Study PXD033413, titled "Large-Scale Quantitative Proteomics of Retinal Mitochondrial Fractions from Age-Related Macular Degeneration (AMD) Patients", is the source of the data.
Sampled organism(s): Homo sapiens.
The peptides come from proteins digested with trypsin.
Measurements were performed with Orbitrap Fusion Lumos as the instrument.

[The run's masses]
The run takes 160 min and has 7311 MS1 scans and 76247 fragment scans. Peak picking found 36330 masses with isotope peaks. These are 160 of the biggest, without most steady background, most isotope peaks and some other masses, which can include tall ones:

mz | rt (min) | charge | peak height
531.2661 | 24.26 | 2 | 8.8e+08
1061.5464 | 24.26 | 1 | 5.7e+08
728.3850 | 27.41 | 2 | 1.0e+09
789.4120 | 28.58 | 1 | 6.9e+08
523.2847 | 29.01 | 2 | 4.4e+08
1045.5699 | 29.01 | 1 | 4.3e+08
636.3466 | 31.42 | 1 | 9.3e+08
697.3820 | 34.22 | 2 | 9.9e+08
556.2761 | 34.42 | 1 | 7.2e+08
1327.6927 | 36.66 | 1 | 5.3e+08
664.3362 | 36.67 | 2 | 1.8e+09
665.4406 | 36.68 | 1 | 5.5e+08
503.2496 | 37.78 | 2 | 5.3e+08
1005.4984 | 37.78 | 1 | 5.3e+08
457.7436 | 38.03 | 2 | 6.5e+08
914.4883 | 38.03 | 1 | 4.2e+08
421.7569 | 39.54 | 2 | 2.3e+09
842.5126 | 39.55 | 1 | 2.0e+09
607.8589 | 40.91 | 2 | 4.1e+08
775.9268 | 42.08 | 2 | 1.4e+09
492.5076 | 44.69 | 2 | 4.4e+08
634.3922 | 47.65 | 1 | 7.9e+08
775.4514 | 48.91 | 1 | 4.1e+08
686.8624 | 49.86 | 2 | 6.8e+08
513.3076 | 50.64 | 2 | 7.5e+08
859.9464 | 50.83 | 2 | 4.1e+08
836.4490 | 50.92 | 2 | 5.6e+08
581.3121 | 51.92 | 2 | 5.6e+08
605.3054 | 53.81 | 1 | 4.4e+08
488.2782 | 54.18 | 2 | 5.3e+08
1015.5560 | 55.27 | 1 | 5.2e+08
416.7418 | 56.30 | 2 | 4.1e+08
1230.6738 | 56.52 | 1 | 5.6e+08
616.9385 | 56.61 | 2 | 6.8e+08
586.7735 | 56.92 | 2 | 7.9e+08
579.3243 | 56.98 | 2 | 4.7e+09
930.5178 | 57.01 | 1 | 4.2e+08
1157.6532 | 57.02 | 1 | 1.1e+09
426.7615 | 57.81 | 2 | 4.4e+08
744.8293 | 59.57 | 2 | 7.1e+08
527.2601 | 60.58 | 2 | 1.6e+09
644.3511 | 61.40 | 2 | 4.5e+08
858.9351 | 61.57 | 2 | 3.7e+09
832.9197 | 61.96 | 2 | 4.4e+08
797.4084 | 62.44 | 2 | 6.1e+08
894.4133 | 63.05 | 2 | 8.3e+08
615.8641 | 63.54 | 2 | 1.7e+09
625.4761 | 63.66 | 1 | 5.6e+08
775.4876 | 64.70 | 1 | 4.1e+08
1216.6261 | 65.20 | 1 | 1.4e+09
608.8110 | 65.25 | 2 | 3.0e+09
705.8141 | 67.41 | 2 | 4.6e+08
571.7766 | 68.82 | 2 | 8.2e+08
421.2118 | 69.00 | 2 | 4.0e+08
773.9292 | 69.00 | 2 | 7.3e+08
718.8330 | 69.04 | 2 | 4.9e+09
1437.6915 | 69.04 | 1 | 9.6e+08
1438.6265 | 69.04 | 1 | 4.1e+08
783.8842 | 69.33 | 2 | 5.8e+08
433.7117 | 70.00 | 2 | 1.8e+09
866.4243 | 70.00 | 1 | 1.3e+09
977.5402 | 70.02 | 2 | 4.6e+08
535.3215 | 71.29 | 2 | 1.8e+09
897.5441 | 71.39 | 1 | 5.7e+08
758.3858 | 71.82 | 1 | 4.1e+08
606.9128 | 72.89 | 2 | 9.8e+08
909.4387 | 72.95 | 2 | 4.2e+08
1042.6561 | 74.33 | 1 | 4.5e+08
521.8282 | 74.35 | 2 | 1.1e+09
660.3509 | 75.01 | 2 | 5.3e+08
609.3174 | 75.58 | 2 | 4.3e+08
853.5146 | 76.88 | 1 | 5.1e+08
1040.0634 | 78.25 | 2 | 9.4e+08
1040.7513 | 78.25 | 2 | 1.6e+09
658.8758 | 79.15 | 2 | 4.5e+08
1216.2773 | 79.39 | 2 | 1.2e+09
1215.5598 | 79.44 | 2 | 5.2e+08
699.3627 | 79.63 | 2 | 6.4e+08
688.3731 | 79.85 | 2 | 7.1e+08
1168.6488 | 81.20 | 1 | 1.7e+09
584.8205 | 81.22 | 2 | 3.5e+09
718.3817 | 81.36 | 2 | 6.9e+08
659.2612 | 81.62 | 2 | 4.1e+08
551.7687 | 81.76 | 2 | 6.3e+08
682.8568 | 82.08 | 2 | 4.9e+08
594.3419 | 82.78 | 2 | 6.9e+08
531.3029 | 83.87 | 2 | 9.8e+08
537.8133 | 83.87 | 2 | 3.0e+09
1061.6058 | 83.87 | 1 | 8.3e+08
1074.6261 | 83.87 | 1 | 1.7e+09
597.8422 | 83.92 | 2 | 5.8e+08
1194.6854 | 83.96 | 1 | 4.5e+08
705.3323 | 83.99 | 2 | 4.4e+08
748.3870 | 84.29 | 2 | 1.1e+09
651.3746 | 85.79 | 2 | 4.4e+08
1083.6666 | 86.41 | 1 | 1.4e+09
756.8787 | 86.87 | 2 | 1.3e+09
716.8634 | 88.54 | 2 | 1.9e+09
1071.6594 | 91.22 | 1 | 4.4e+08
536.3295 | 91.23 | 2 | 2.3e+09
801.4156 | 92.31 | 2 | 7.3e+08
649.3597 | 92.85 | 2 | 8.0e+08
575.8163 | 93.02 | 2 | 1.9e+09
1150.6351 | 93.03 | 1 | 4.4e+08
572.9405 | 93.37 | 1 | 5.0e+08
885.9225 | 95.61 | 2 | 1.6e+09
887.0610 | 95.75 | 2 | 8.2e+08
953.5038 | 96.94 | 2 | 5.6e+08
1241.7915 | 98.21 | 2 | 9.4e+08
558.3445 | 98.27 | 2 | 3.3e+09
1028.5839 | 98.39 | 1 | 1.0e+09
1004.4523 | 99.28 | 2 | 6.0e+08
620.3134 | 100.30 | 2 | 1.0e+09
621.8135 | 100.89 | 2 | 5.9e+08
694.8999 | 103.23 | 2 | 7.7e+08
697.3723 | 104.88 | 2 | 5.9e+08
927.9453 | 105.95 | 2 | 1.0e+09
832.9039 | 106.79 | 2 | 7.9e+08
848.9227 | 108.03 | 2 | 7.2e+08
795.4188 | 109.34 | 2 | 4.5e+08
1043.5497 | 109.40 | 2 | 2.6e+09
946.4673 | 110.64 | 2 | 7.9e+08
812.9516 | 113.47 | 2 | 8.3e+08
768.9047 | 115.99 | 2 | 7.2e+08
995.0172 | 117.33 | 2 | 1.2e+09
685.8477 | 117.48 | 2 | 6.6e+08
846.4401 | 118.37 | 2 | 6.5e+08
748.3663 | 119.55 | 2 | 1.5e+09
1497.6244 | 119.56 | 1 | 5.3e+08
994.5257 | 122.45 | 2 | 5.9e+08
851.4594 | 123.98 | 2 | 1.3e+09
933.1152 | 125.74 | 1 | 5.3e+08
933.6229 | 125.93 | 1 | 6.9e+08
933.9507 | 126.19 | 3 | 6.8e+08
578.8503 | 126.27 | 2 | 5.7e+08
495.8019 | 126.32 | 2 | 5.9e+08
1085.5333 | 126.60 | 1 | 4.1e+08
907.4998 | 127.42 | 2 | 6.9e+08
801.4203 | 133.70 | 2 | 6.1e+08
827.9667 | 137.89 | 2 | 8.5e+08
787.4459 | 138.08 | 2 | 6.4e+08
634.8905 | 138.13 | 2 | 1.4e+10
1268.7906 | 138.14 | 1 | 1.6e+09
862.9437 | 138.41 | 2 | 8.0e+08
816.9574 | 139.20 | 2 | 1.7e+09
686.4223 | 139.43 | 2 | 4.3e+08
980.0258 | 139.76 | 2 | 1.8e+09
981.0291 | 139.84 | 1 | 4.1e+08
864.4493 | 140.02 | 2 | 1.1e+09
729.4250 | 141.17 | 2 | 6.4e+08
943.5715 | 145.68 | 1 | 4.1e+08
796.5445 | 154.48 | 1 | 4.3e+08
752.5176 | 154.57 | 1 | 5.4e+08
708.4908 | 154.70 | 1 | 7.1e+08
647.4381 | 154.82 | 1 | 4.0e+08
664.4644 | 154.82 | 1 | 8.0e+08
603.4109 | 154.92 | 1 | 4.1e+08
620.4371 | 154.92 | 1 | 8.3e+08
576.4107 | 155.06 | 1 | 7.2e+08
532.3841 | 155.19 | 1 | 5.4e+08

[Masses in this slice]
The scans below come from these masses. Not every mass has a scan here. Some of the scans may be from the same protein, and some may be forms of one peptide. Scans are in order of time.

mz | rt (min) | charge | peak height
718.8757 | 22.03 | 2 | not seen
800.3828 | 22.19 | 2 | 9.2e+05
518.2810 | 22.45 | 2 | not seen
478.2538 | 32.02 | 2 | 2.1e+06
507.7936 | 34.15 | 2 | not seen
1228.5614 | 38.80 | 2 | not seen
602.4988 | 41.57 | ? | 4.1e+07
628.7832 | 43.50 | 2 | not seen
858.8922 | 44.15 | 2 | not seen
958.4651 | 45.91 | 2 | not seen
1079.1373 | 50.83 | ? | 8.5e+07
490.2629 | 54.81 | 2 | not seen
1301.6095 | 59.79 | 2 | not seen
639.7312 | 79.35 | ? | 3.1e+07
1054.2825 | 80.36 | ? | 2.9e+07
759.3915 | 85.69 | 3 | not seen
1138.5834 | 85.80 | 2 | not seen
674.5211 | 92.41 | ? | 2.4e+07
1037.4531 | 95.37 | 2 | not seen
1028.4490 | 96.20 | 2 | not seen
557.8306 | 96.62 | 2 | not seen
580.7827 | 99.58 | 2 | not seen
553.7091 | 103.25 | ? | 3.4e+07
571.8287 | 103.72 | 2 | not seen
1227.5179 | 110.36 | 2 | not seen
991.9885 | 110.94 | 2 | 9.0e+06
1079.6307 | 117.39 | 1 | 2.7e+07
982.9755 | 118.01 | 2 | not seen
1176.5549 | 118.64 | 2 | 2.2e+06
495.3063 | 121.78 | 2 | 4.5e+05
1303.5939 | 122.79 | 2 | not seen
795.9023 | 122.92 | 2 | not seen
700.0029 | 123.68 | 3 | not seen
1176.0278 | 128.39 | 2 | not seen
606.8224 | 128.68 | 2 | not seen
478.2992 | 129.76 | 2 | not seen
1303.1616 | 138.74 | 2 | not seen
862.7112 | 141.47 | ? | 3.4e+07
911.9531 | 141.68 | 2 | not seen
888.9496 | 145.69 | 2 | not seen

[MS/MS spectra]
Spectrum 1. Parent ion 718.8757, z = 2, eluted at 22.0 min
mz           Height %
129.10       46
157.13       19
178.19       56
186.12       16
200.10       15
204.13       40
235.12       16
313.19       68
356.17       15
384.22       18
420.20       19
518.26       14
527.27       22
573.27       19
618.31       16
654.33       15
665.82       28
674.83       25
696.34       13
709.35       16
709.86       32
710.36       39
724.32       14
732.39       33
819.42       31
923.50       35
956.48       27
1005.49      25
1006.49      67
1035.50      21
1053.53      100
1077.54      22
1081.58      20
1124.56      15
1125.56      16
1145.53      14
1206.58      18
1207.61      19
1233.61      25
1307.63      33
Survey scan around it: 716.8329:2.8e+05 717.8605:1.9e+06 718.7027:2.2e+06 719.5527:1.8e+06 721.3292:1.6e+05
Ranking:
#1 ALQAPHSPSKTDGK	near certain, 99%
Source protein: Pre-B-cell leukemia transcription factor-interacting protein 1 (PBXIP1, Q96AQ6)
Fragment assignments:
y10: 1053.53
b3: 313.19
y1-H2O: 129.10
y2: 204.13
prec-NH3^2: 710.36
y7: 732.39
prec-H2O^2: 709.86
y8: 819.42
y9: 956.48
y10^2: 527.27
a2: 157.13
y4: 420.20
b4: 384.22
y6-NH3: 618.31
y2-H2O: 186.12
y11 M+1: 1125.56
int. PH: 235.12
y11: 1124.56
int. QA: 200.10
y10-H2O^2: 518.26

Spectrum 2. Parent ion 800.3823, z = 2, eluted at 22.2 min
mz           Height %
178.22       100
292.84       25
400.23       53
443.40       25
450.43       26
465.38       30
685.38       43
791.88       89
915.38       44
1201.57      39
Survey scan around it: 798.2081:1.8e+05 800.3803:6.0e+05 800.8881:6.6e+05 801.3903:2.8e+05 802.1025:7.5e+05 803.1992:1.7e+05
Ranking:
#1 KNWGGQEDREPAGR	toss-up, 60%
#2 anything else	toss-up, 40%
Source protein: Pre-B-cell leukemia transcription factor-interacting protein 1 (PBXIP1, Q96AQ6), if the peptide is right
Fragment assignments:
prec-NH3^2: 791.88
y4: 400.23
b8: 915.38
y6: 685.38

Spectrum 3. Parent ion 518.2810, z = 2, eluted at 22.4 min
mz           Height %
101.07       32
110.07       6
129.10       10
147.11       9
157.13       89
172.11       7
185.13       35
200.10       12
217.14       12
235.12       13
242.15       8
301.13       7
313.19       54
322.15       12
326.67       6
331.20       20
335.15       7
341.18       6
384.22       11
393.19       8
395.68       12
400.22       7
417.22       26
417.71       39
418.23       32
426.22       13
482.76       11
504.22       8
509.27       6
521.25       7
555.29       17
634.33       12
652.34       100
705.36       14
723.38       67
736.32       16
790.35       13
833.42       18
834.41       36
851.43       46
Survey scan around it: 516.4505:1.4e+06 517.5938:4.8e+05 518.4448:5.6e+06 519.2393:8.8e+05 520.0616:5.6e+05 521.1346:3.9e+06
Against scan 1, the neutral mass is about 401.19 Da lighter. The peaks in common include that scan's b3 and b4. Moved by the same mass, divided by the ion's charge: that scan's y7 to 331.20 (y3 here), y8 to 418.23 (y4 here), y9 to 555.29 (y5 here), y10 to 652.34 (y6 here), y10^2 to 326.67 (y6^2 here).
Ranking:
#1 ALQAPHSPSK	near certain, 99%
Source protein: Pre-B-cell leukemia transcription factor-interacting protein 1 (PBXIP1, Q96AQ6)
Fragment assignments:
y6: 652.34
a2: 157.13
y7: 723.38
b3: 313.19
y8: 851.43
y8-NH3^2: 417.71
y8-NH3: 834.41
b2: 185.13
y4: 418.23
Imm-Q: 101.07
y8-H2O^2: 417.22
y3: 331.20
y8-H2O: 833.42
y5: 555.29
b7: 705.36
int. PH: 235.12
y8^2: 426.22
int. QA: 200.10
y6-H2O: 634.33
int. PHS: 322.15
b4: 384.22
y9^2: 482.76
y1-H2O: 129.10
y1: 147.11
int. LQ: 242.15
int. APHS: 393.19
int. QA-CO: 172.11
y4-H2O: 400.22
y6^2: 326.67
prec-H2O^2: 509.27
Imm-H: 110.07

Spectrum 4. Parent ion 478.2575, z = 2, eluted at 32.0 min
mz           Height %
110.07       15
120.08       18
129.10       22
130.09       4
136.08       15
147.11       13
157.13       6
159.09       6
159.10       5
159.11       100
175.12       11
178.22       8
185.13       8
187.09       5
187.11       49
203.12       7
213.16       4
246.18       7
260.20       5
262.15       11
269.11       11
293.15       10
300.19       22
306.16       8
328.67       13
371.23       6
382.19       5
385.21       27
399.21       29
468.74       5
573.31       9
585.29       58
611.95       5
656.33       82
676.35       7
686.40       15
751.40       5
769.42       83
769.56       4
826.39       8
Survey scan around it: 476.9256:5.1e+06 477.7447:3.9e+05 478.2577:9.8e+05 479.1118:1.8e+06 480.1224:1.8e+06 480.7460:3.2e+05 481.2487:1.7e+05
Ranking:
#1 SVLAWHSR	near certain, 99%
Source protein: NAD-capped RNA hydrolase NUDT12 (NUDT12, Q9BQG2)
Fragment assignments:
a2: 159.11
y6: 769.42
y5: 656.33
y4: 585.29
b2: 187.11
y3: 399.21
y6^2: 385.21
b3: 300.19
Imm-H: 110.07
y5^2: 328.67
y2: 262.15
y1: 175.12
y4^2: 293.15
int. LA: 185.13
b6-H2O: 676.35
b4: 371.23
Imm-W: 159.09
int. LA-CO: 157.13
y3-NH3: 382.19
y6-H2O: 751.40
int. VL: 213.16

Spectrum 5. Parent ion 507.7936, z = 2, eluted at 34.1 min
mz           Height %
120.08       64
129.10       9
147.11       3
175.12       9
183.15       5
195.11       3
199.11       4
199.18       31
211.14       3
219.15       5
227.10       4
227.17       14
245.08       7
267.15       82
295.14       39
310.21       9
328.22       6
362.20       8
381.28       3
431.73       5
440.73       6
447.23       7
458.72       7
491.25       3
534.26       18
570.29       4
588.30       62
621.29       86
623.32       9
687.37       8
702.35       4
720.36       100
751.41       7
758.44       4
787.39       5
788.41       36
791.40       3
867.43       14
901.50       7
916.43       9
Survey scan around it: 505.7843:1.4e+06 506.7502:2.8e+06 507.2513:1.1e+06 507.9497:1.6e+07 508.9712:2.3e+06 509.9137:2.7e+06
Ranking:
#1 ILTVPESQK	near certain, 99%
Source protein: ATP-binding cassette sub-family A member 2 (ABCA2, Q9BZC7)
Fragment assignments:
y5: 588.30
y7: 788.41
a2: 199.18
b2: 227.17
y1-H2O: 129.10
b3-H2O: 310.21
y3: 362.20
y6: 687.37
y8: 901.50
b3: 328.22
y5-H2O: 570.29
y4: 491.25
y1: 147.11

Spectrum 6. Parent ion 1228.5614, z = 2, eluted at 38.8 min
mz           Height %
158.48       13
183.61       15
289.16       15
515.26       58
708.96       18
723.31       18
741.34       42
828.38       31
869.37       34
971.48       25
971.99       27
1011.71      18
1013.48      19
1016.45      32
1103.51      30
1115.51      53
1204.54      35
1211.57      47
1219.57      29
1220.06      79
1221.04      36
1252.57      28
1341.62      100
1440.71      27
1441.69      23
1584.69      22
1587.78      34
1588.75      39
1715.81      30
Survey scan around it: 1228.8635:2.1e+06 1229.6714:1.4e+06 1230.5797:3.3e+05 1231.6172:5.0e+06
Ranking:
#1 NETSATHQFVHTFQSPEPENR	near certain, 99%
Source protein: G-protein coupled receptor-associated protein LMBRD2 (LMBRD2, Q68DH5)
Fragment assignments:
y11: 1341.62
prec-NH3^2: 1220.06
y4: 515.26
b10: 1115.51
y6: 741.34
y10: 1204.54
y13: 1587.78
b8: 869.37
b9: 1016.45
y7: 828.38
y9: 1103.51
y14: 1715.81
prec-H2O^2: 1219.57
b11: 1252.57
y12: 1440.71
b7-H2O: 723.31
y2: 289.16

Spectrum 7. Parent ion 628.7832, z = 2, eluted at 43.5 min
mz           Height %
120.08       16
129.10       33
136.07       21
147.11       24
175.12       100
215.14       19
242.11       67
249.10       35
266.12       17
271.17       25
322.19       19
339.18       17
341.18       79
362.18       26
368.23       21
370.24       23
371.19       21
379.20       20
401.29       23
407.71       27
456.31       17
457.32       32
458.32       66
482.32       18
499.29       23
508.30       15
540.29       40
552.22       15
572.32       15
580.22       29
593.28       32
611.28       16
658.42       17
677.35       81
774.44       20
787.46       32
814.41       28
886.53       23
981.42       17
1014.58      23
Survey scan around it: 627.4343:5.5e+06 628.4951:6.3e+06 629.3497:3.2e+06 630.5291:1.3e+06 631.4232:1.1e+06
Ranking:
#1 C[Pyro-carbamidomethyl]AVEHHAFFR	likely, 70%
#2 anything else	long shot, 30%
Source protein: Band 4.1-like protein 5 (EPB41L5, Q9HCM4) (or a close relative), if the peptide is right
Fragment assignments:
y1: 175.12
y5: 677.35
y4: 540.29
b5: 580.22
y6: 814.41
y6^2: 407.71
y2: 322.19
y5^2: 339.18
Imm-F: 120.08
a5: 552.22

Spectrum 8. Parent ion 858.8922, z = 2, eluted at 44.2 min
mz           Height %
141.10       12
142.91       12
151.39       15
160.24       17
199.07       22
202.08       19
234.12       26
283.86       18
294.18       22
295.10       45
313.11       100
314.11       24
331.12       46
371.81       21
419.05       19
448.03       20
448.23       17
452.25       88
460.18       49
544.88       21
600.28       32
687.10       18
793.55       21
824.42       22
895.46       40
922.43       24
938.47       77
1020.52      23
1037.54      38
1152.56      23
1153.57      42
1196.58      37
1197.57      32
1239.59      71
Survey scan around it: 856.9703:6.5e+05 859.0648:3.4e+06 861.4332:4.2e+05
Ranking:
#1 ESNFSDVNTNR[Deamidated]SAFK	near certain, 98%
Source protein: G-protein coupled receptor-associated protein LMBRD2 (LMBRD2, Q68DH5)
Fragment assignments:
b3-H2O: 313.11
y4: 452.25
y8: 938.47
y11: 1239.59
b4-H2O: 460.18
b3: 331.12
y9: 1037.54
y10: 1152.56
y2: 294.18
b2-H2O: 199.07
y7: 824.42
int. SN: 202.08

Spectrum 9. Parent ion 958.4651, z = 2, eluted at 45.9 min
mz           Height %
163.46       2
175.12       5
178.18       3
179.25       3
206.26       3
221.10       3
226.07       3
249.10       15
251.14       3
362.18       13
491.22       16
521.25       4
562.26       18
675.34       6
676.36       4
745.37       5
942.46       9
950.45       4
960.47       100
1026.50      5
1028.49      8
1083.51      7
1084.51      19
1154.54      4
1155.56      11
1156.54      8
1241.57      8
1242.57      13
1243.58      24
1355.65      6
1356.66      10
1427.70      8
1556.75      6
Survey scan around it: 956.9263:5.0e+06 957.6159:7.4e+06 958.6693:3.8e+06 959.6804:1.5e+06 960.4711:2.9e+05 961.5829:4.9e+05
Ranking:
#1 [Gln->pyro-Glu]-QHLEALSAGPGTSGSHLDR	near certain, 99%
Source protein: ATP-binding cassette sub-family A member 2 (ABCA2, Q9BZC7)
Fragment assignments:
b5: 562.26
b4: 491.22
b2: 249.10
b3: 362.18
y13: 1241.57
y11: 1083.51
b6: 675.34
y10: 1026.50
y1: 175.12
y12: 1154.54
a2: 221.10

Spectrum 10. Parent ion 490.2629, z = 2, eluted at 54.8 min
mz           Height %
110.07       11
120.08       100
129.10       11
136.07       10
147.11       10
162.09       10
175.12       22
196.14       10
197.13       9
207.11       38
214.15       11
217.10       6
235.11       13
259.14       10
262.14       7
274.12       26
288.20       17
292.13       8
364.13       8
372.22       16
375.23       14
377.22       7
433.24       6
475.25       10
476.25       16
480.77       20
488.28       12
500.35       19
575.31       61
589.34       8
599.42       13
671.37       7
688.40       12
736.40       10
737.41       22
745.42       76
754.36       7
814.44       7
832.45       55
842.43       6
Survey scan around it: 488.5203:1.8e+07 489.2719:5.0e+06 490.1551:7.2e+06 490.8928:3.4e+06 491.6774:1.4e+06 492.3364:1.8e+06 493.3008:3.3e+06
Ranking:
#1 FSGLSAELR	near certain, 99%
Source protein: ATP-binding cassette sub-family A member 2 (ABCA2, Q9BZC7)
Fragment assignments:
Imm-F: 120.08
y7: 745.42
y5: 575.31
y8: 832.45
a2: 207.11
b3-H2O: 274.12
y1: 175.12
y2: 288.20
b2: 235.11
y6: 688.40
y4: 488.28
b3: 292.13
y6-NH3: 671.37
y8-H2O: 814.44
b2-H2O: 217.10

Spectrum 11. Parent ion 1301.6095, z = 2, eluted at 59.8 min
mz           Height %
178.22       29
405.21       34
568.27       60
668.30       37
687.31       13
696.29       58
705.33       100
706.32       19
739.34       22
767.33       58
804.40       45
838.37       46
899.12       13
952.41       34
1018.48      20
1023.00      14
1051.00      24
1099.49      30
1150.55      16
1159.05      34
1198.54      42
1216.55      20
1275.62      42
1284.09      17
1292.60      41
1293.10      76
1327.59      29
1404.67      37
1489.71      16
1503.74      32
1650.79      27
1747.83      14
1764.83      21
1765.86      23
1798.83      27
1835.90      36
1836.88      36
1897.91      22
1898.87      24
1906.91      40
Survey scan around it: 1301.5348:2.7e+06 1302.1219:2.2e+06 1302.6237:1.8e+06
Ranking:
#1 GIDSEGHAANFVETEQIVHYNGSK	near certain, 99%
Source protein: Phosphatidylinositol-3-phosphatase SAC1 (SACM1L, Q9NTJ5)
Fragment assignments:
y6: 705.33
prec-NH3^2: 1293.10
y5: 568.27
b7: 696.29
b8: 767.33
b9: 838.37
y7: 804.40
b12: 1198.54
y11: 1275.62
prec-H2O^2: 1292.60
y17: 1906.91
a7: 668.30
y12: 1404.67
y16: 1835.90
y4: 405.21
b10: 952.41
y21^2: 1159.05
y13: 1503.74
b11: 1099.49
b13: 1327.59
y14: 1650.79
b17: 1798.83
y19^2: 1051.00
a8: 739.34
b18: 1897.91
y15: 1764.83
y22^2: 1216.55
y21-NH3^2: 1150.55
y15-NH3: 1747.83
y6-H2O: 687.31

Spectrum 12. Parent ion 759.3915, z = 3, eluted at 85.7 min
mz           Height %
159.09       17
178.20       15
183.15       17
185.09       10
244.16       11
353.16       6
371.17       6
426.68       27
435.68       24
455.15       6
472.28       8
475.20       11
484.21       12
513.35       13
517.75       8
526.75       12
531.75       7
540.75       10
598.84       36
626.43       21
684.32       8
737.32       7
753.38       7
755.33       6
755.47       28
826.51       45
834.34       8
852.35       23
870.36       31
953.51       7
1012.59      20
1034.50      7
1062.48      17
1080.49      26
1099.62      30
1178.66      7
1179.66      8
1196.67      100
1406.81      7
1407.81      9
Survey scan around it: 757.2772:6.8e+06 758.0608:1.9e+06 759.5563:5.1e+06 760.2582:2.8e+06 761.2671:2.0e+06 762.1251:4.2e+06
Ranking:
#1 EGTKDSHDPLPSWAELLRPK	near certain, 99%
Source protein: Pre-B-cell leukemia transcription factor-interacting protein 1 (PBXIP1, Q96AQ6)
Fragment assignments:
y10: 1196.67
y7: 826.51
y10^2: 598.84
b8: 870.36
y9: 1099.62
y6: 755.47
b8-H2O^2: 426.68
b10: 1080.49
b8^2: 435.68
b8-H2O: 852.35
y5: 626.43
y8: 1012.59
Imm-W: 159.09
b10-H2O: 1062.48
y4: 513.35
b9^2: 484.21
b9-H2O^2: 475.20
y2: 244.16
b10^2: 540.75
int. PS: 185.09
y12 M+1: 1407.81
y10-H2O M+1: 1179.66
y12: 1406.81
b7-H2O: 737.32
y10-H2O: 1178.66
b10-H2O^2: 531.75
int. PSW: 371.17
b7: 755.33
int. DSHD: 455.15
int. PSW-H2O: 353.16

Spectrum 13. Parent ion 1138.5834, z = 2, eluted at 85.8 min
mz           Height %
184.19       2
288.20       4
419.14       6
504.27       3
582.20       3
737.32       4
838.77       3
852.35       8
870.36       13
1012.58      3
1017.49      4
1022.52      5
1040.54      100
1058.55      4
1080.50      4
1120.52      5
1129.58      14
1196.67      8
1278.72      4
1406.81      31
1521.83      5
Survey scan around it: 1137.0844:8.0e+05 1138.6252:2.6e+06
Same neutral mass as scan 12, in a different charge state and at about the same time. Recurring here: scan 12's b8, b10, y8, y10 and y12.
Ranking:
#1 EGTKDSHDPLPSWAELLRPK	toss-up, 60%
#2 anything else	toss-up, 40%
Source protein: Pre-B-cell leukemia transcription factor-interacting protein 1 (PBXIP1, Q96AQ6), if the peptide is right
Fragment assignments:
y12: 1406.81
prec-H2O^2: 1129.58
b8: 870.36
y10: 1196.67
b8-H2O: 852.35
y13: 1521.83
b10: 1080.50
b7-H2O: 737.32
y8: 1012.58

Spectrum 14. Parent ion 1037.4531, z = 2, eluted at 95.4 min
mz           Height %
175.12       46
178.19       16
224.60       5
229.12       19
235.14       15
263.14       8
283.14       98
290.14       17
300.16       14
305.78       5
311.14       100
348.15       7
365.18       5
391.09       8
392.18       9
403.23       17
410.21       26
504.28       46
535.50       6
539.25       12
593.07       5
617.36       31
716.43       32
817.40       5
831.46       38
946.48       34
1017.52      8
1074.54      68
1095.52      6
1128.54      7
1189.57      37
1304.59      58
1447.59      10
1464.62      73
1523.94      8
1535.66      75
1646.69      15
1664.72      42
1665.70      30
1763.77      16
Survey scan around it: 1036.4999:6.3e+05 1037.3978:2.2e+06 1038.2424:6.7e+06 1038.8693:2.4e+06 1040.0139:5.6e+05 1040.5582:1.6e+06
Ranking:
#1 FYVEAC[Carbamidomethyl]DDGADDVLTIDR	near certain, 99%
Source protein: Phosphatidylinositol-3-phosphatase SAC1 (SACM1L, Q9NTJ5)
Fragment assignments:
b2: 311.14
a2: 283.14
y14: 1535.66
y13: 1464.62
y10: 1074.54
y12: 1304.59
y1: 175.12
y4: 504.28
y15: 1664.72
y7: 831.46
y11: 1189.57
y8: 946.48
y6: 716.43
y5: 617.36
b3: 410.21
int. VE: 229.12
y2: 290.14
y3: 403.23
y16: 1763.77
y15-H2O: 1646.69
int. YV-CO: 235.14
int. VEA: 300.16
b4: 539.25
y13-NH3: 1447.59
int. YVE: 392.18
int. C[Carbamidomethyl]DD: 391.09
y9: 1017.52
int. YV: 263.14

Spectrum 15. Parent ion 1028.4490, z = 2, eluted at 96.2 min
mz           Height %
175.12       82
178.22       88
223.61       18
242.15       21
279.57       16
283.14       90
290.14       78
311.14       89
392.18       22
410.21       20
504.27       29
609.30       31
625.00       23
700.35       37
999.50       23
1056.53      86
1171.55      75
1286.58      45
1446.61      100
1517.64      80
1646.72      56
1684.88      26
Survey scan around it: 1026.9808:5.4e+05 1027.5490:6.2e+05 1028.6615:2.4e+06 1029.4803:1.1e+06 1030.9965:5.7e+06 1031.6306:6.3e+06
Ranking:
#1 FYVEAC[Carbamidomethyl]DDGAD[Dehydrated]DVLTIDR	toss-up, 45%
#2 FYVEAC[Carbamidomethyl]DDGADD[Dehydrated]VLTIDR	toss-up, 45%
#3 anything else	long shot, 10%
Too few site-determining ions to place the modification firmly.
Source protein: Phosphatidylinositol-3-phosphatase SAC1 (SACM1L, Q9NTJ5)
Fragment assignments (top candidate):
y13: 1446.61
a2: 283.14
b2: 311.14
y10: 1056.53
y1: 175.12
y14: 1517.64
y2: 290.14
y11: 1171.55
y12: 1286.58
y4: 504.27
y9: 999.50
int. YVE: 392.18
b3: 410.21

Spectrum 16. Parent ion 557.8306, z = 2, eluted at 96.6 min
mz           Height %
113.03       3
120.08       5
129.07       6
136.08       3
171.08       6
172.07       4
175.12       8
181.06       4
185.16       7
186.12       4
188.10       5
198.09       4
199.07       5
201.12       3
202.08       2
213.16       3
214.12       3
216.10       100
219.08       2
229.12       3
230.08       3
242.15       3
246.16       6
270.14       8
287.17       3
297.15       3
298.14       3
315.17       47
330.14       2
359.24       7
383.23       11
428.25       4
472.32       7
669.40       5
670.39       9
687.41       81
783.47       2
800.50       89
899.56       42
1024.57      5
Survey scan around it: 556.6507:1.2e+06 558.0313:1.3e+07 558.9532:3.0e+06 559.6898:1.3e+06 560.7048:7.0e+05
Ranking:
#1 TNVIQSLLAR	near certain, 99%
Source protein: Phosphatidylinositol-3-phosphatase SAC1 (SACM1L, Q9NTJ5)
Fragment assignments:
b2: 216.10
y7: 800.50
y6: 687.41
b3: 315.17
y8: 899.56
y6-NH3: 670.39
y1: 175.12
int. VI-CO: 185.16
y3: 359.24
y4: 472.32
y2: 246.16
b2-NH3: 199.07
y6-H2O: 669.40
a2: 188.10
int. NV-CO: 186.12
b2-H2O: 198.09
b4: 428.25
a3: 287.17
b3-NH3: 298.14
int. IQ: 242.15
int. VI: 213.16
int. NV: 214.12
int. SL: 201.12
b3-H2O: 297.15
y7-NH3: 783.47

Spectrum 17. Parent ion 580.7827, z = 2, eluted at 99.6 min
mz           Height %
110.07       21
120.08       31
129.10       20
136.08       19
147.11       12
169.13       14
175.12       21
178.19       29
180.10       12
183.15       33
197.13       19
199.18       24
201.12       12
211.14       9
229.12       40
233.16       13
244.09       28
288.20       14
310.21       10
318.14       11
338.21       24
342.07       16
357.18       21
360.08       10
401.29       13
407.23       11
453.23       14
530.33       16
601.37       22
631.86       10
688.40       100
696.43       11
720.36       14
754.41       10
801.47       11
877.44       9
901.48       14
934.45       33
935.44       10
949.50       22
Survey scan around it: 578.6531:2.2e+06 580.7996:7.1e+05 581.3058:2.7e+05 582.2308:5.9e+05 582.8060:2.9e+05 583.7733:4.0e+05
Ranking:
#1 C[Pyro-carbamidomethyl]SEISAELIR	likely, 70%
#2 anything else	long shot, 30%
Source protein: Conserved oligomeric Golgi complex subunit 4 (COG4, Q9H9E3), if the peptide is right
Fragment assignments:
y6: 688.40
y5: 601.37
y1: 175.12
b3-H2O: 342.07
y4: 530.33
y2: 288.20
y3: 401.29
b3: 360.08

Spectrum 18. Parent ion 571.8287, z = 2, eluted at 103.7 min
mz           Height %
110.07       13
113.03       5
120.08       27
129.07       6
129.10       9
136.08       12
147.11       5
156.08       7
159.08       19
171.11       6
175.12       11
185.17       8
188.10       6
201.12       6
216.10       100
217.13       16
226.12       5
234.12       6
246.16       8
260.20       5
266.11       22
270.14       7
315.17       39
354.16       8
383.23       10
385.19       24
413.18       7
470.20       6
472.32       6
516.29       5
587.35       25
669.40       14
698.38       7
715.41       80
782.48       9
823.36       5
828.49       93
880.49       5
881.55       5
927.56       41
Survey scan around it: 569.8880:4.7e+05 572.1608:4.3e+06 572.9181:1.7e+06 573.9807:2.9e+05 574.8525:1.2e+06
Against scan 16, the neutral mass is about 28.00 Da heavier. Shared peaks include that scan's b2, b3, y1, y2 and y4. Shifted by that mass: that scan's y6 to 715.41, y7 to 828.49, y8 to 927.56.
Ranking:
#1 TNVIQS[Formyl]LLAR	very likely, 90%
Source protein: Phosphatidylinositol-3-phosphatase SAC1 (SACM1L, Q9NTJ5)
Fragment assignments:
b2: 216.10
y7: 828.49
y6: 715.41
y8: 927.56
b3: 315.17
y5: 587.35
y1: 175.12
y2: 246.16
y6-NH3: 698.38
y4: 472.32
a2: 188.10

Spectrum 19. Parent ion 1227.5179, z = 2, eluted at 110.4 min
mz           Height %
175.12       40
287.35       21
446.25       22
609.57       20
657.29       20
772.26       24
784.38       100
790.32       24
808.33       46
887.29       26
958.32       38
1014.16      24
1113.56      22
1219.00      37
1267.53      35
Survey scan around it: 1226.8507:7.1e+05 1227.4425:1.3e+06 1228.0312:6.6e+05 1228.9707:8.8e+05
Ranking:
#1 C[Carbamidomethyl]YYSN[Ammonia-loss]TDAVIYVVDSC[Carbamidomethyl]DRDR	long shot, 35%
#2 anything else	likely, 65%
Source protein: ADP-ribosylation factor-like protein 1 (ARL1, P40616), if the peptide is right
Fragment assignments:
y13^2: 784.38
y6: 808.33
y1: 175.12
b8: 958.32
prec-NH3^2: 1219.00
y10-NH3: 1267.53
b7: 887.29
y6-H2O: 790.32
b6: 772.26
y3: 446.25

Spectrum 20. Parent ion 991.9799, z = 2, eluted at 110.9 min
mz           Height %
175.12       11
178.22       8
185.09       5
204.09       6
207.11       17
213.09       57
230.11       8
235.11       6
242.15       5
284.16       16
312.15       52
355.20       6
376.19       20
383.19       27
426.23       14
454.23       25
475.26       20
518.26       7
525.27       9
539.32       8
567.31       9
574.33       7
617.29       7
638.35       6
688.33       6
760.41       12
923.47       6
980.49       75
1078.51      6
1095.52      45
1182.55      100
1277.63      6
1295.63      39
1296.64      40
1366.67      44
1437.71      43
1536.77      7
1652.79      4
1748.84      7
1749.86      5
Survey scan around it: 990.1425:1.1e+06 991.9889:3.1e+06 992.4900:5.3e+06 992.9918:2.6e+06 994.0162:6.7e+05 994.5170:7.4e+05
Ranking:
#1 AYPDVAALSDGYWVVSNR	near certain, 99%
Source protein: Tripeptidyl-peptidase 1 (TPP1, O14773)
Fragment assignments:
y10: 1182.55
y8: 980.49
int. PD: 213.09
int. PDV: 312.15
y9: 1095.52
y12: 1366.67
y13: 1437.71
y11 M+1: 1296.64
y11: 1295.63
int. PDVA: 383.19
int. PDVAA: 454.23
y3: 376.19
y4: 475.26
a2: 207.11
y6: 760.41
y1: 175.12
int. PDVAAL: 567.31
b6: 617.29
y14: 1536.77
y5: 574.33
y16: 1748.84
y7: 923.47
b7: 688.33
b2: 235.11
y11-H2O: 1277.63
int. VAA: 242.15
int. PD-CO: 185.09

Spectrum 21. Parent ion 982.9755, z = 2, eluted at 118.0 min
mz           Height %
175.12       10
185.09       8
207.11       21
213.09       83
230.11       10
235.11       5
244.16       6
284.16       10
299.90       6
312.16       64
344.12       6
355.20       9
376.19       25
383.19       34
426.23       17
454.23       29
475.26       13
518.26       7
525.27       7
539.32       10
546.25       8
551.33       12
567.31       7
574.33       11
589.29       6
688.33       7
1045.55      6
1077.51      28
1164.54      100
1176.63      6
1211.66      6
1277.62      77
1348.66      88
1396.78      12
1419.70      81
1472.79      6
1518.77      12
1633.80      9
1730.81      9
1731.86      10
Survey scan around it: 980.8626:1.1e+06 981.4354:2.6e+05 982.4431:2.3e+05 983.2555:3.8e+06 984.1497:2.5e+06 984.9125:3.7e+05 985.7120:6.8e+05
Against scan 20, the neutral mass is about 18.01 Da lighter. The peaks in common include that scan's b2, b7, y1, y3, y4 and y5. Moved by the same mass: scan 20's y9 to 1077.51, y10 to 1164.54, y11 to 1277.62, y12 to 1348.66, y13 to 1419.70.
Ranking:
#1 AYPDVAALSD[Dehydrated]GYWVVSNR	very likely, 85%
#2 anything else	long shot, 15%
Source protein: Tripeptidyl-peptidase 1 (TPP1, O14773)
Fragment assignments:
y10: 1164.54
y12: 1348.66
int. PD: 213.09
y13: 1419.70
y11: 1277.62
int. PDV: 312.16
int. PDVA: 383.19
int. PDVAA: 454.23
y9: 1077.51
y3: 376.19
a2: 207.11
y4: 475.26
y14: 1518.77
y5: 574.33
y1: 175.12
y15: 1633.80
int. PD-CO: 185.09
b5: 546.25
b7: 688.33
int. PDVAAL: 567.31
b2: 235.11

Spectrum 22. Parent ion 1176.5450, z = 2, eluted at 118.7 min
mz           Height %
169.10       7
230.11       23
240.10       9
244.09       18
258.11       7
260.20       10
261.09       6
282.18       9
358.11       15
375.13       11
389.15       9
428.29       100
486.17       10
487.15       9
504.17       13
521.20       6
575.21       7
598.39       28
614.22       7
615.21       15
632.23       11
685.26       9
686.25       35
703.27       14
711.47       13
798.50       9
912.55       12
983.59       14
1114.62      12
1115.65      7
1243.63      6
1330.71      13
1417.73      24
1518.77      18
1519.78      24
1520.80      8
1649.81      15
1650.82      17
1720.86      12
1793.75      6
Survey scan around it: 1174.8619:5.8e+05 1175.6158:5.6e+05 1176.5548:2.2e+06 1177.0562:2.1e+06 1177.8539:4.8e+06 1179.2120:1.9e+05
Ranking:
#1 QDMEQAMTSSEMANSLGLPALK	near certain, 99%
Source protein: ADP-ribosylation factor-like protein 1 (ARL1, P40616)
Fragment assignments:
y4: 428.29
b6-NH3: 686.25
y6: 598.39
y14: 1417.73
y15 M+1: 1519.78
int. EQ-CO: 230.11
b2: 244.09
y15: 1518.77
y16 M+1: 1650.82
b5-NH3: 615.21
y16: 1649.81
b3-NH3: 358.11
b6: 703.27
y10: 983.59
b4: 504.17
y7: 711.47
y13: 1330.71
y11: 1114.62
y17: 1720.86
y9: 912.55
b3: 375.13
b5: 632.23
y2: 260.20
b4-H2O: 486.17
y8: 798.50
int. MEQ: 389.15
b4-NH3: 487.15
int. LPA: 282.18
int. EQ-H2O: 240.10
b6-H2O: 685.26
int. EQ: 258.11
b5-H2O: 614.22
int. PA: 169.10
int. ME: 261.09

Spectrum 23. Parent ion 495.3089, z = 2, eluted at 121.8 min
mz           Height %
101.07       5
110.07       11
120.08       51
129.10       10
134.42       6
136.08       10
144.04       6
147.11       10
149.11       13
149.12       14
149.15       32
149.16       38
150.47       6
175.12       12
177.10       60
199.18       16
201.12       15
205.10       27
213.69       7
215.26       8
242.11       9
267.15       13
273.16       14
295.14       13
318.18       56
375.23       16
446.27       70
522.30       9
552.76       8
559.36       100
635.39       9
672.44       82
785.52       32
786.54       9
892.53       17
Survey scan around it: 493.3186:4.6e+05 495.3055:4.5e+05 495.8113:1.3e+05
Ranking:
#1 GFLLLASLR	near certain, 99%
Source protein: Thrombospondin-1 (THBS1, P07996)
Fragment assignments:
y5: 559.36
y6: 672.44
y4: 446.27
a2: 177.10
b3: 318.18
Imm-F: 120.08
y7: 785.52
b2: 205.10
y3: 375.23
int. SL: 201.12
y1: 175.12

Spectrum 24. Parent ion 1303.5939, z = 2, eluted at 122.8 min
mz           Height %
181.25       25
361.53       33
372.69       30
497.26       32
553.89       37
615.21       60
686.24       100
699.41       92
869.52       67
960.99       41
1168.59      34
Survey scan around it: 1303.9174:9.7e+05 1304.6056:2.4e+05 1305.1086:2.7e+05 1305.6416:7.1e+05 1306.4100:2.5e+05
Ranking:
#1 [Gln->pyro-Glu]-QDMEQAMTSSEMANSLGLPALKDR	toss-up, 60%
#2 anything else	toss-up, 40%
Source protein: ADP-ribosylation factor-like protein 1 (ARL1, P40616), if the peptide is right
Fragment assignments:
b6: 686.24
y6: 699.41
y8: 869.52
b5: 615.21
y18^2: 960.99

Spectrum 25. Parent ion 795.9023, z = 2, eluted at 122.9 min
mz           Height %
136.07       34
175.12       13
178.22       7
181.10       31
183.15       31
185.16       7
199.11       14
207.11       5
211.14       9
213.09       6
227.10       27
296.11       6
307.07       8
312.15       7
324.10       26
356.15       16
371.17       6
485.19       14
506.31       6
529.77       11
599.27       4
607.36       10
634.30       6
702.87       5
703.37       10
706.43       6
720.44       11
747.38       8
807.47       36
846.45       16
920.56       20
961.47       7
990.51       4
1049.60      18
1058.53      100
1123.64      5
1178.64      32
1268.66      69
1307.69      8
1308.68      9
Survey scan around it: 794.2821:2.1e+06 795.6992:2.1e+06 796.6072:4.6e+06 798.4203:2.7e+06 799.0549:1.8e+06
Ranking:
#1 ADPEEELSLTFALR	near certain, 99%
Source protein: Tripeptidyl-peptidase 1 (TPP1, O14773)
Fragment assignments:
y7: 807.47
y10: 1178.64
y8: 920.56
y9: 1049.60
int. PEE: 356.15
int. PEEE: 485.19
y1: 175.12
y6: 720.44
y5: 607.36
y11: 1307.69
y4: 506.31
y12^2: 702.87
Probable second peptide in the scan: YC[Carbamidomethyl]PIPDVLC[Carbamidomethyl]ELGR/2 at m/z 796.38, with b2 324.10, y5 634.30, y6 747.38, y7 846.45, y8 961.47, y9 1058.53, y11 1268.66

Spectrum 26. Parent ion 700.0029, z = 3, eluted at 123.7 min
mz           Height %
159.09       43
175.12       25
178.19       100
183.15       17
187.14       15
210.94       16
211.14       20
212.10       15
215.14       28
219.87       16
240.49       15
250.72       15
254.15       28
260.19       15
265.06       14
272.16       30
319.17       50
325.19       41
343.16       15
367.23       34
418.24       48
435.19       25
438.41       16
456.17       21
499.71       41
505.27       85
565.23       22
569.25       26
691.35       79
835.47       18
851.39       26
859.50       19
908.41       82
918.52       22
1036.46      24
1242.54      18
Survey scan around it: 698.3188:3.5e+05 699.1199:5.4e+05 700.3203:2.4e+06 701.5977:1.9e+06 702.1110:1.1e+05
Ranking:
#1 GLTLLFASGDSGAGC[Carbamidomethyl]WSVSGR	very likely, 90%
Source protein: Tripeptidyl-peptidase 1 (TPP1, O14773)
Fragment assignments:
y5: 505.27
y8: 908.41
y6: 691.35
y3: 319.17
y4: 418.24
Imm-W: 159.09
b4-H2O: 367.23
b3: 272.16
int. LT: 215.14
b3-H2O: 254.15
y1: 175.12
y10: 1036.46

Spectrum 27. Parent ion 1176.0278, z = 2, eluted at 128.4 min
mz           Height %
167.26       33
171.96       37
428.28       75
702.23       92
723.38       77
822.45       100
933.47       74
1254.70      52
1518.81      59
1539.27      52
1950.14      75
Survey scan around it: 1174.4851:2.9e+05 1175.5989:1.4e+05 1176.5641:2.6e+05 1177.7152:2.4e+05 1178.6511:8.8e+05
Ranking:
#1 [Gln->pyro-Glu]-QDM[Oxidation]EQAMTSSEMANSLGLPALK	toss-up, 55%
#2 anything else	toss-up, 45%
Source protein: ADP-ribosylation factor-like protein 1 (ARL1, P40616), if the peptide is right
Fragment assignments:
b6: 702.23
y4: 428.28
y15: 1518.81

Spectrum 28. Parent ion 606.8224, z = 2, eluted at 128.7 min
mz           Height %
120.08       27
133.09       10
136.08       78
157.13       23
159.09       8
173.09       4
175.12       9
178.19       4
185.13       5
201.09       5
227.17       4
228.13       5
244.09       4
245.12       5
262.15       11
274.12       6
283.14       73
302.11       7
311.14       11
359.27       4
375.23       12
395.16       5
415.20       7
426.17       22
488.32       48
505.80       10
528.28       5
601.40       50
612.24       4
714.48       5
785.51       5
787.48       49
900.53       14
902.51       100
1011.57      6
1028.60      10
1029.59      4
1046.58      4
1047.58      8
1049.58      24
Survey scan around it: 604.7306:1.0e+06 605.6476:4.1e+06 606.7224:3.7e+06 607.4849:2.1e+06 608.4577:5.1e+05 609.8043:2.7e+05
Ranking:
#1 YFDWILISR	near certain, 99%
Source protein: Phosphatidylinositol-3-phosphatase SAC1 (SACM1L, Q9NTJ5)
Fragment assignments:
y7: 902.51
Imm-Y: 136.08
a2: 283.14
y5: 601.40
y6: 787.48
y4: 488.32
Imm-F: 120.08
y8: 1049.58
b3: 426.17
y3: 375.23
b2: 311.14
y2: 262.15
y1: 175.12
Imm-W: 159.09
int. DWI: 415.20
int. DW: 302.11
int. DW-CO: 274.12
y2-NH3: 245.12
int. DWIL: 528.28
b4: 612.24
int. IL: 227.17

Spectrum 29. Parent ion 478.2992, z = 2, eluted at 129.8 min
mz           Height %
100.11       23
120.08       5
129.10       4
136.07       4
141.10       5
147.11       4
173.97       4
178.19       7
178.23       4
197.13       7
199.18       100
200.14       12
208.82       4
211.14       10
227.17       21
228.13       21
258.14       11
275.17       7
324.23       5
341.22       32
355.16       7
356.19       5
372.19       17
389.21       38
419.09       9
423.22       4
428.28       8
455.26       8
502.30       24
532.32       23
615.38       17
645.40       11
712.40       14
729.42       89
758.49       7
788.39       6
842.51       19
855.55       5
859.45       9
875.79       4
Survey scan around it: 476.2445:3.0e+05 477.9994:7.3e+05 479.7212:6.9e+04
Ranking:
#1 IINLINQK	near certain, 99%
Source protein: Phosphatidylinositol-3-phosphatase SAC1 (SACM1L, Q9NTJ5)
Fragment assignments:
a2: 199.18
y6: 729.42
y3: 389.21
b3: 341.22
y4: 502.30
b2: 227.17
int. IN: 228.13
y7: 842.51
y5: 615.38
y3-NH3: 372.19
y6-NH3: 712.40
int. IN-CO: 200.14
y2-NH3: 258.14
int. NLIN: 455.26
y2: 275.17
int. INQ: 356.19
y1: 147.11
y1-H2O: 129.10

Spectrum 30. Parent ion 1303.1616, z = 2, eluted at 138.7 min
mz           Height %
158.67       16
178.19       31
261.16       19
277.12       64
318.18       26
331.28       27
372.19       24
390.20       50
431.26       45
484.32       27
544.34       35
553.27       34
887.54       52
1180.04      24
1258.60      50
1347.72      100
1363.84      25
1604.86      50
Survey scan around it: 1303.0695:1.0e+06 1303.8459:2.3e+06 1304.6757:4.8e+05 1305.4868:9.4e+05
Ranking:
#1 EFIYYADVKEPESFPFVILGNK	very likely, 90%
Source protein: Ras-related protein Rab-9A (RAB9A, P51151)
Fragment assignments:
y12: 1347.72
b2: 277.12
y8: 887.54
y14: 1604.86
b3: 390.20
b10: 1258.60
y4: 431.26
y5: 544.34
b4: 553.27
y3: 318.18
b3-H2O: 372.19
y2: 261.16

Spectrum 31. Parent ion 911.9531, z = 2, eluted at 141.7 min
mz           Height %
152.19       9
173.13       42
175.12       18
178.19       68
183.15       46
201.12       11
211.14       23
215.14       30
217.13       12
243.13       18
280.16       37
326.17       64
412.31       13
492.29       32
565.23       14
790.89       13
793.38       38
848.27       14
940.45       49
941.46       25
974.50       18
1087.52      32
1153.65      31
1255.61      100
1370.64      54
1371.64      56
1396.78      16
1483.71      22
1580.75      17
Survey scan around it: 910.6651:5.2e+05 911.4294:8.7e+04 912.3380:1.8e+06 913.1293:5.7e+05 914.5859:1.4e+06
Ranking:
#1 ELPLS[Formyl]PAFFGEDGIFR	very likely, 90%
Source protein: Pre-B-cell leukemia transcription factor-interacting protein 1 (PBXIP1, Q96AQ6)
Fragment assignments:
y11: 1255.61
int. PLS[Formyl]: 326.17
y12 M+1: 1371.64
y12: 1370.64
y8: 940.45
int. LP-CO: 183.15
y7: 793.38
b10: 1087.52
y4: 492.29
a2: 215.14
int. LP: 211.14
y13: 1483.71
b2: 243.13
y1: 175.12
y14: 1580.75
y14^2: 790.89

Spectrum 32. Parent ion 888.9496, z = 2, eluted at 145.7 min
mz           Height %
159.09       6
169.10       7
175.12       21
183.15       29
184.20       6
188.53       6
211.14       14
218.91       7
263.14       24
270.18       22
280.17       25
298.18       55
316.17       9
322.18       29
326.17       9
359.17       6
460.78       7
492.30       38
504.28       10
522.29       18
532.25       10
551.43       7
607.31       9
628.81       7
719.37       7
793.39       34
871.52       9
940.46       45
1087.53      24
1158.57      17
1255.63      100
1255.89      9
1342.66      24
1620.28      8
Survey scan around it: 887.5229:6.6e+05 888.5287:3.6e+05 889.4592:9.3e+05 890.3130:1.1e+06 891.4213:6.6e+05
Against scan 31, the neutral mass is about 46.01 Da lighter. The peaks in common include that scan's y1, y4, y7, y8 and y11.
Ranking:
#1 [Glu->pyro-Glu]-ELPLSPAFFGEDGIFR	likely, 75%
#2 anything else	long shot, 25%
Source protein: Pre-B-cell leukemia transcription factor-interacting protein 1 (PBXIP1, Q96AQ6), if the peptide is right
Fragment assignments:
y11: 1255.63
int. PLS: 298.18
y8: 940.46
y4: 492.30
y7: 793.39
b3: 322.18
int. LP-CO: 183.15
int. PLS-H2O: 280.17
y9: 1087.53
b13: 1342.66
y1: 175.12
b5: 522.29
y10: 1158.57
int. LP: 211.14
b5-H2O: 504.28
y5: 607.31
int. PAF: 316.17
y13-H2O^2: 719.37
int. PA: 169.10

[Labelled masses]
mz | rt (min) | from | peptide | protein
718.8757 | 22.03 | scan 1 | ALQAPHSPSKTDGK | PBXIP1
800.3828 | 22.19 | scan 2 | KNWGGQEDREPAGR (uncertain) | PBXIP1, if the peptide is right
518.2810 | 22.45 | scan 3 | ALQAPHSPSK | PBXIP1
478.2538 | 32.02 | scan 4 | SVLAWHSR | NUDT12
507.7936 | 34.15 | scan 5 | ILTVPESQK | ABCA2
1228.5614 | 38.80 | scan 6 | NETSATHQFVHTFQSPEPENR | LMBRD2
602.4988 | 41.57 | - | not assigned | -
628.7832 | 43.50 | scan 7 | C[Pyro-carbamidomethyl]AVEHHAFFR (uncertain) | EPB41L5 (or a close relative), if the peptide is right
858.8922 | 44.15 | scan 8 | ESNFSDVNTNR[Deamidated]SAFK | LMBRD2
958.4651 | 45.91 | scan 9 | [Gln->pyro-Glu]-QHLEALSAGPGTSGSHLDR | ABCA2
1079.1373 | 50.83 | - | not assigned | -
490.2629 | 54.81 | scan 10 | FSGLSAELR | ABCA2
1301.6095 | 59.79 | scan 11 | GIDSEGHAANFVETEQIVHYNGSK | SACM1L
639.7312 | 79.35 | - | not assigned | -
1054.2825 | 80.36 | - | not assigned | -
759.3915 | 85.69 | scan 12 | EGTKDSHDPLPSWAELLRPK | PBXIP1
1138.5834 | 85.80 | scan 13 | EGTKDSHDPLPSWAELLRPK (uncertain) | PBXIP1, if the peptide is right
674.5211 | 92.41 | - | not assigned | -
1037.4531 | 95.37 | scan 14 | FYVEAC[Carbamidomethyl]DDGADDVLTIDR | SACM1L
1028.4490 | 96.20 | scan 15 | FYVEAC[Carbamidomethyl]DDGAD[Dehydrated]DVLTIDR (site uncertain) | SACM1L
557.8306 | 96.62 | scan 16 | TNVIQSLLAR | SACM1L
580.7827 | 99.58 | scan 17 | C[Pyro-carbamidomethyl]SEISAELIR (uncertain) | COG4, if the peptide is right
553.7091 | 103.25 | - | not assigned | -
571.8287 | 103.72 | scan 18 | TNVIQS[Formyl]LLAR | SACM1L
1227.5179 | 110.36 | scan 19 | C[Carbamidomethyl]YYSN[Ammonia-loss]TDAVIYVVDSC[Carbamidomethyl]DRDR (only a guess) | ARL1, if the peptide is right
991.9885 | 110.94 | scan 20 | AYPDVAALSDGYWVVSNR | TPP1
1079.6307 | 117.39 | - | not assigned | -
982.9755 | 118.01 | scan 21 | AYPDVAALSD[Dehydrated]GYWVVSNR | TPP1
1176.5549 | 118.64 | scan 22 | QDMEQAMTSSEMANSLGLPALK | ARL1
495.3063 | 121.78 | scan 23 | GFLLLASLR | THBS1
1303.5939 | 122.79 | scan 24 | [Gln->pyro-Glu]-QDMEQAMTSSEMANSLGLPALKDR (uncertain) | ARL1, if the peptide is right
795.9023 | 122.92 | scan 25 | ADPEEELSLTFALR | TPP1
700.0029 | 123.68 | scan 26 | GLTLLFASGDSGAGC[Carbamidomethyl]WSVSGR | TPP1
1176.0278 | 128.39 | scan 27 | [Gln->pyro-Glu]-QDM[Oxidation]EQAMTSSEMANSLGLPALK (uncertain) | ARL1, if the peptide is right
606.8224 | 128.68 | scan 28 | YFDWILISR | SACM1L
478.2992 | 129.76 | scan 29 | IINLINQK | SACM1L
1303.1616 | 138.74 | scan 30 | EFIYYADVKEPESFPFVILGNK | RAB9A
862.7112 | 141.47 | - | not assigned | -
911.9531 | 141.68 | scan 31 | ELPLS[Formyl]PAFFGEDGIFR | PBXIP1
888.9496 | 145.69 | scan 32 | [Glu->pyro-Glu]-ELPLSPAFFGEDGIFR (uncertain) | PBXIP1, if the peptide is right

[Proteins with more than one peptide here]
- Scans 1, 3, 12 and 31: 4 peptides of Pre-B-cell leukemia transcription factor-interacting protein 1 (PBXIP1, Q96AQ6). These scans cover residues 37-50, 562-581 and 635-650 of its 731 residues. Scans 2, 13 and 32 may belong here too.
- Scans 5, 9 and 10: 3 peptides of ATP-binding cassette sub-family A member 2 (ABCA2, Q9BZC7). These scans cover residues 125-143, 249-257 and 279-287 of its 2435 residues.
- Scans 6 and 8: 2 peptides of G-protein coupled receptor-associated protein LMBRD2 (LMBRD2, Q68DH5). These scans cover residues 343-363 and 622-636 of its 695 residues.
- Scans 11, 14, 15, 16, 18, 28 and 29: 5 peptides of Phosphatidylinositol-3-phosphatase SAC1 (SACM1L, Q9NTJ5). These scans cover residues 18-35, 205-213, 227-250, 304-311 and 396-405 of its 587 residues.
- Scans 20, 21, 25 and 26: 3 peptides of Tripeptidyl-peptidase 1 (TPP1, O14773). These scans cover residues 41-54, 351-371 and 448-465 of its 563 residues.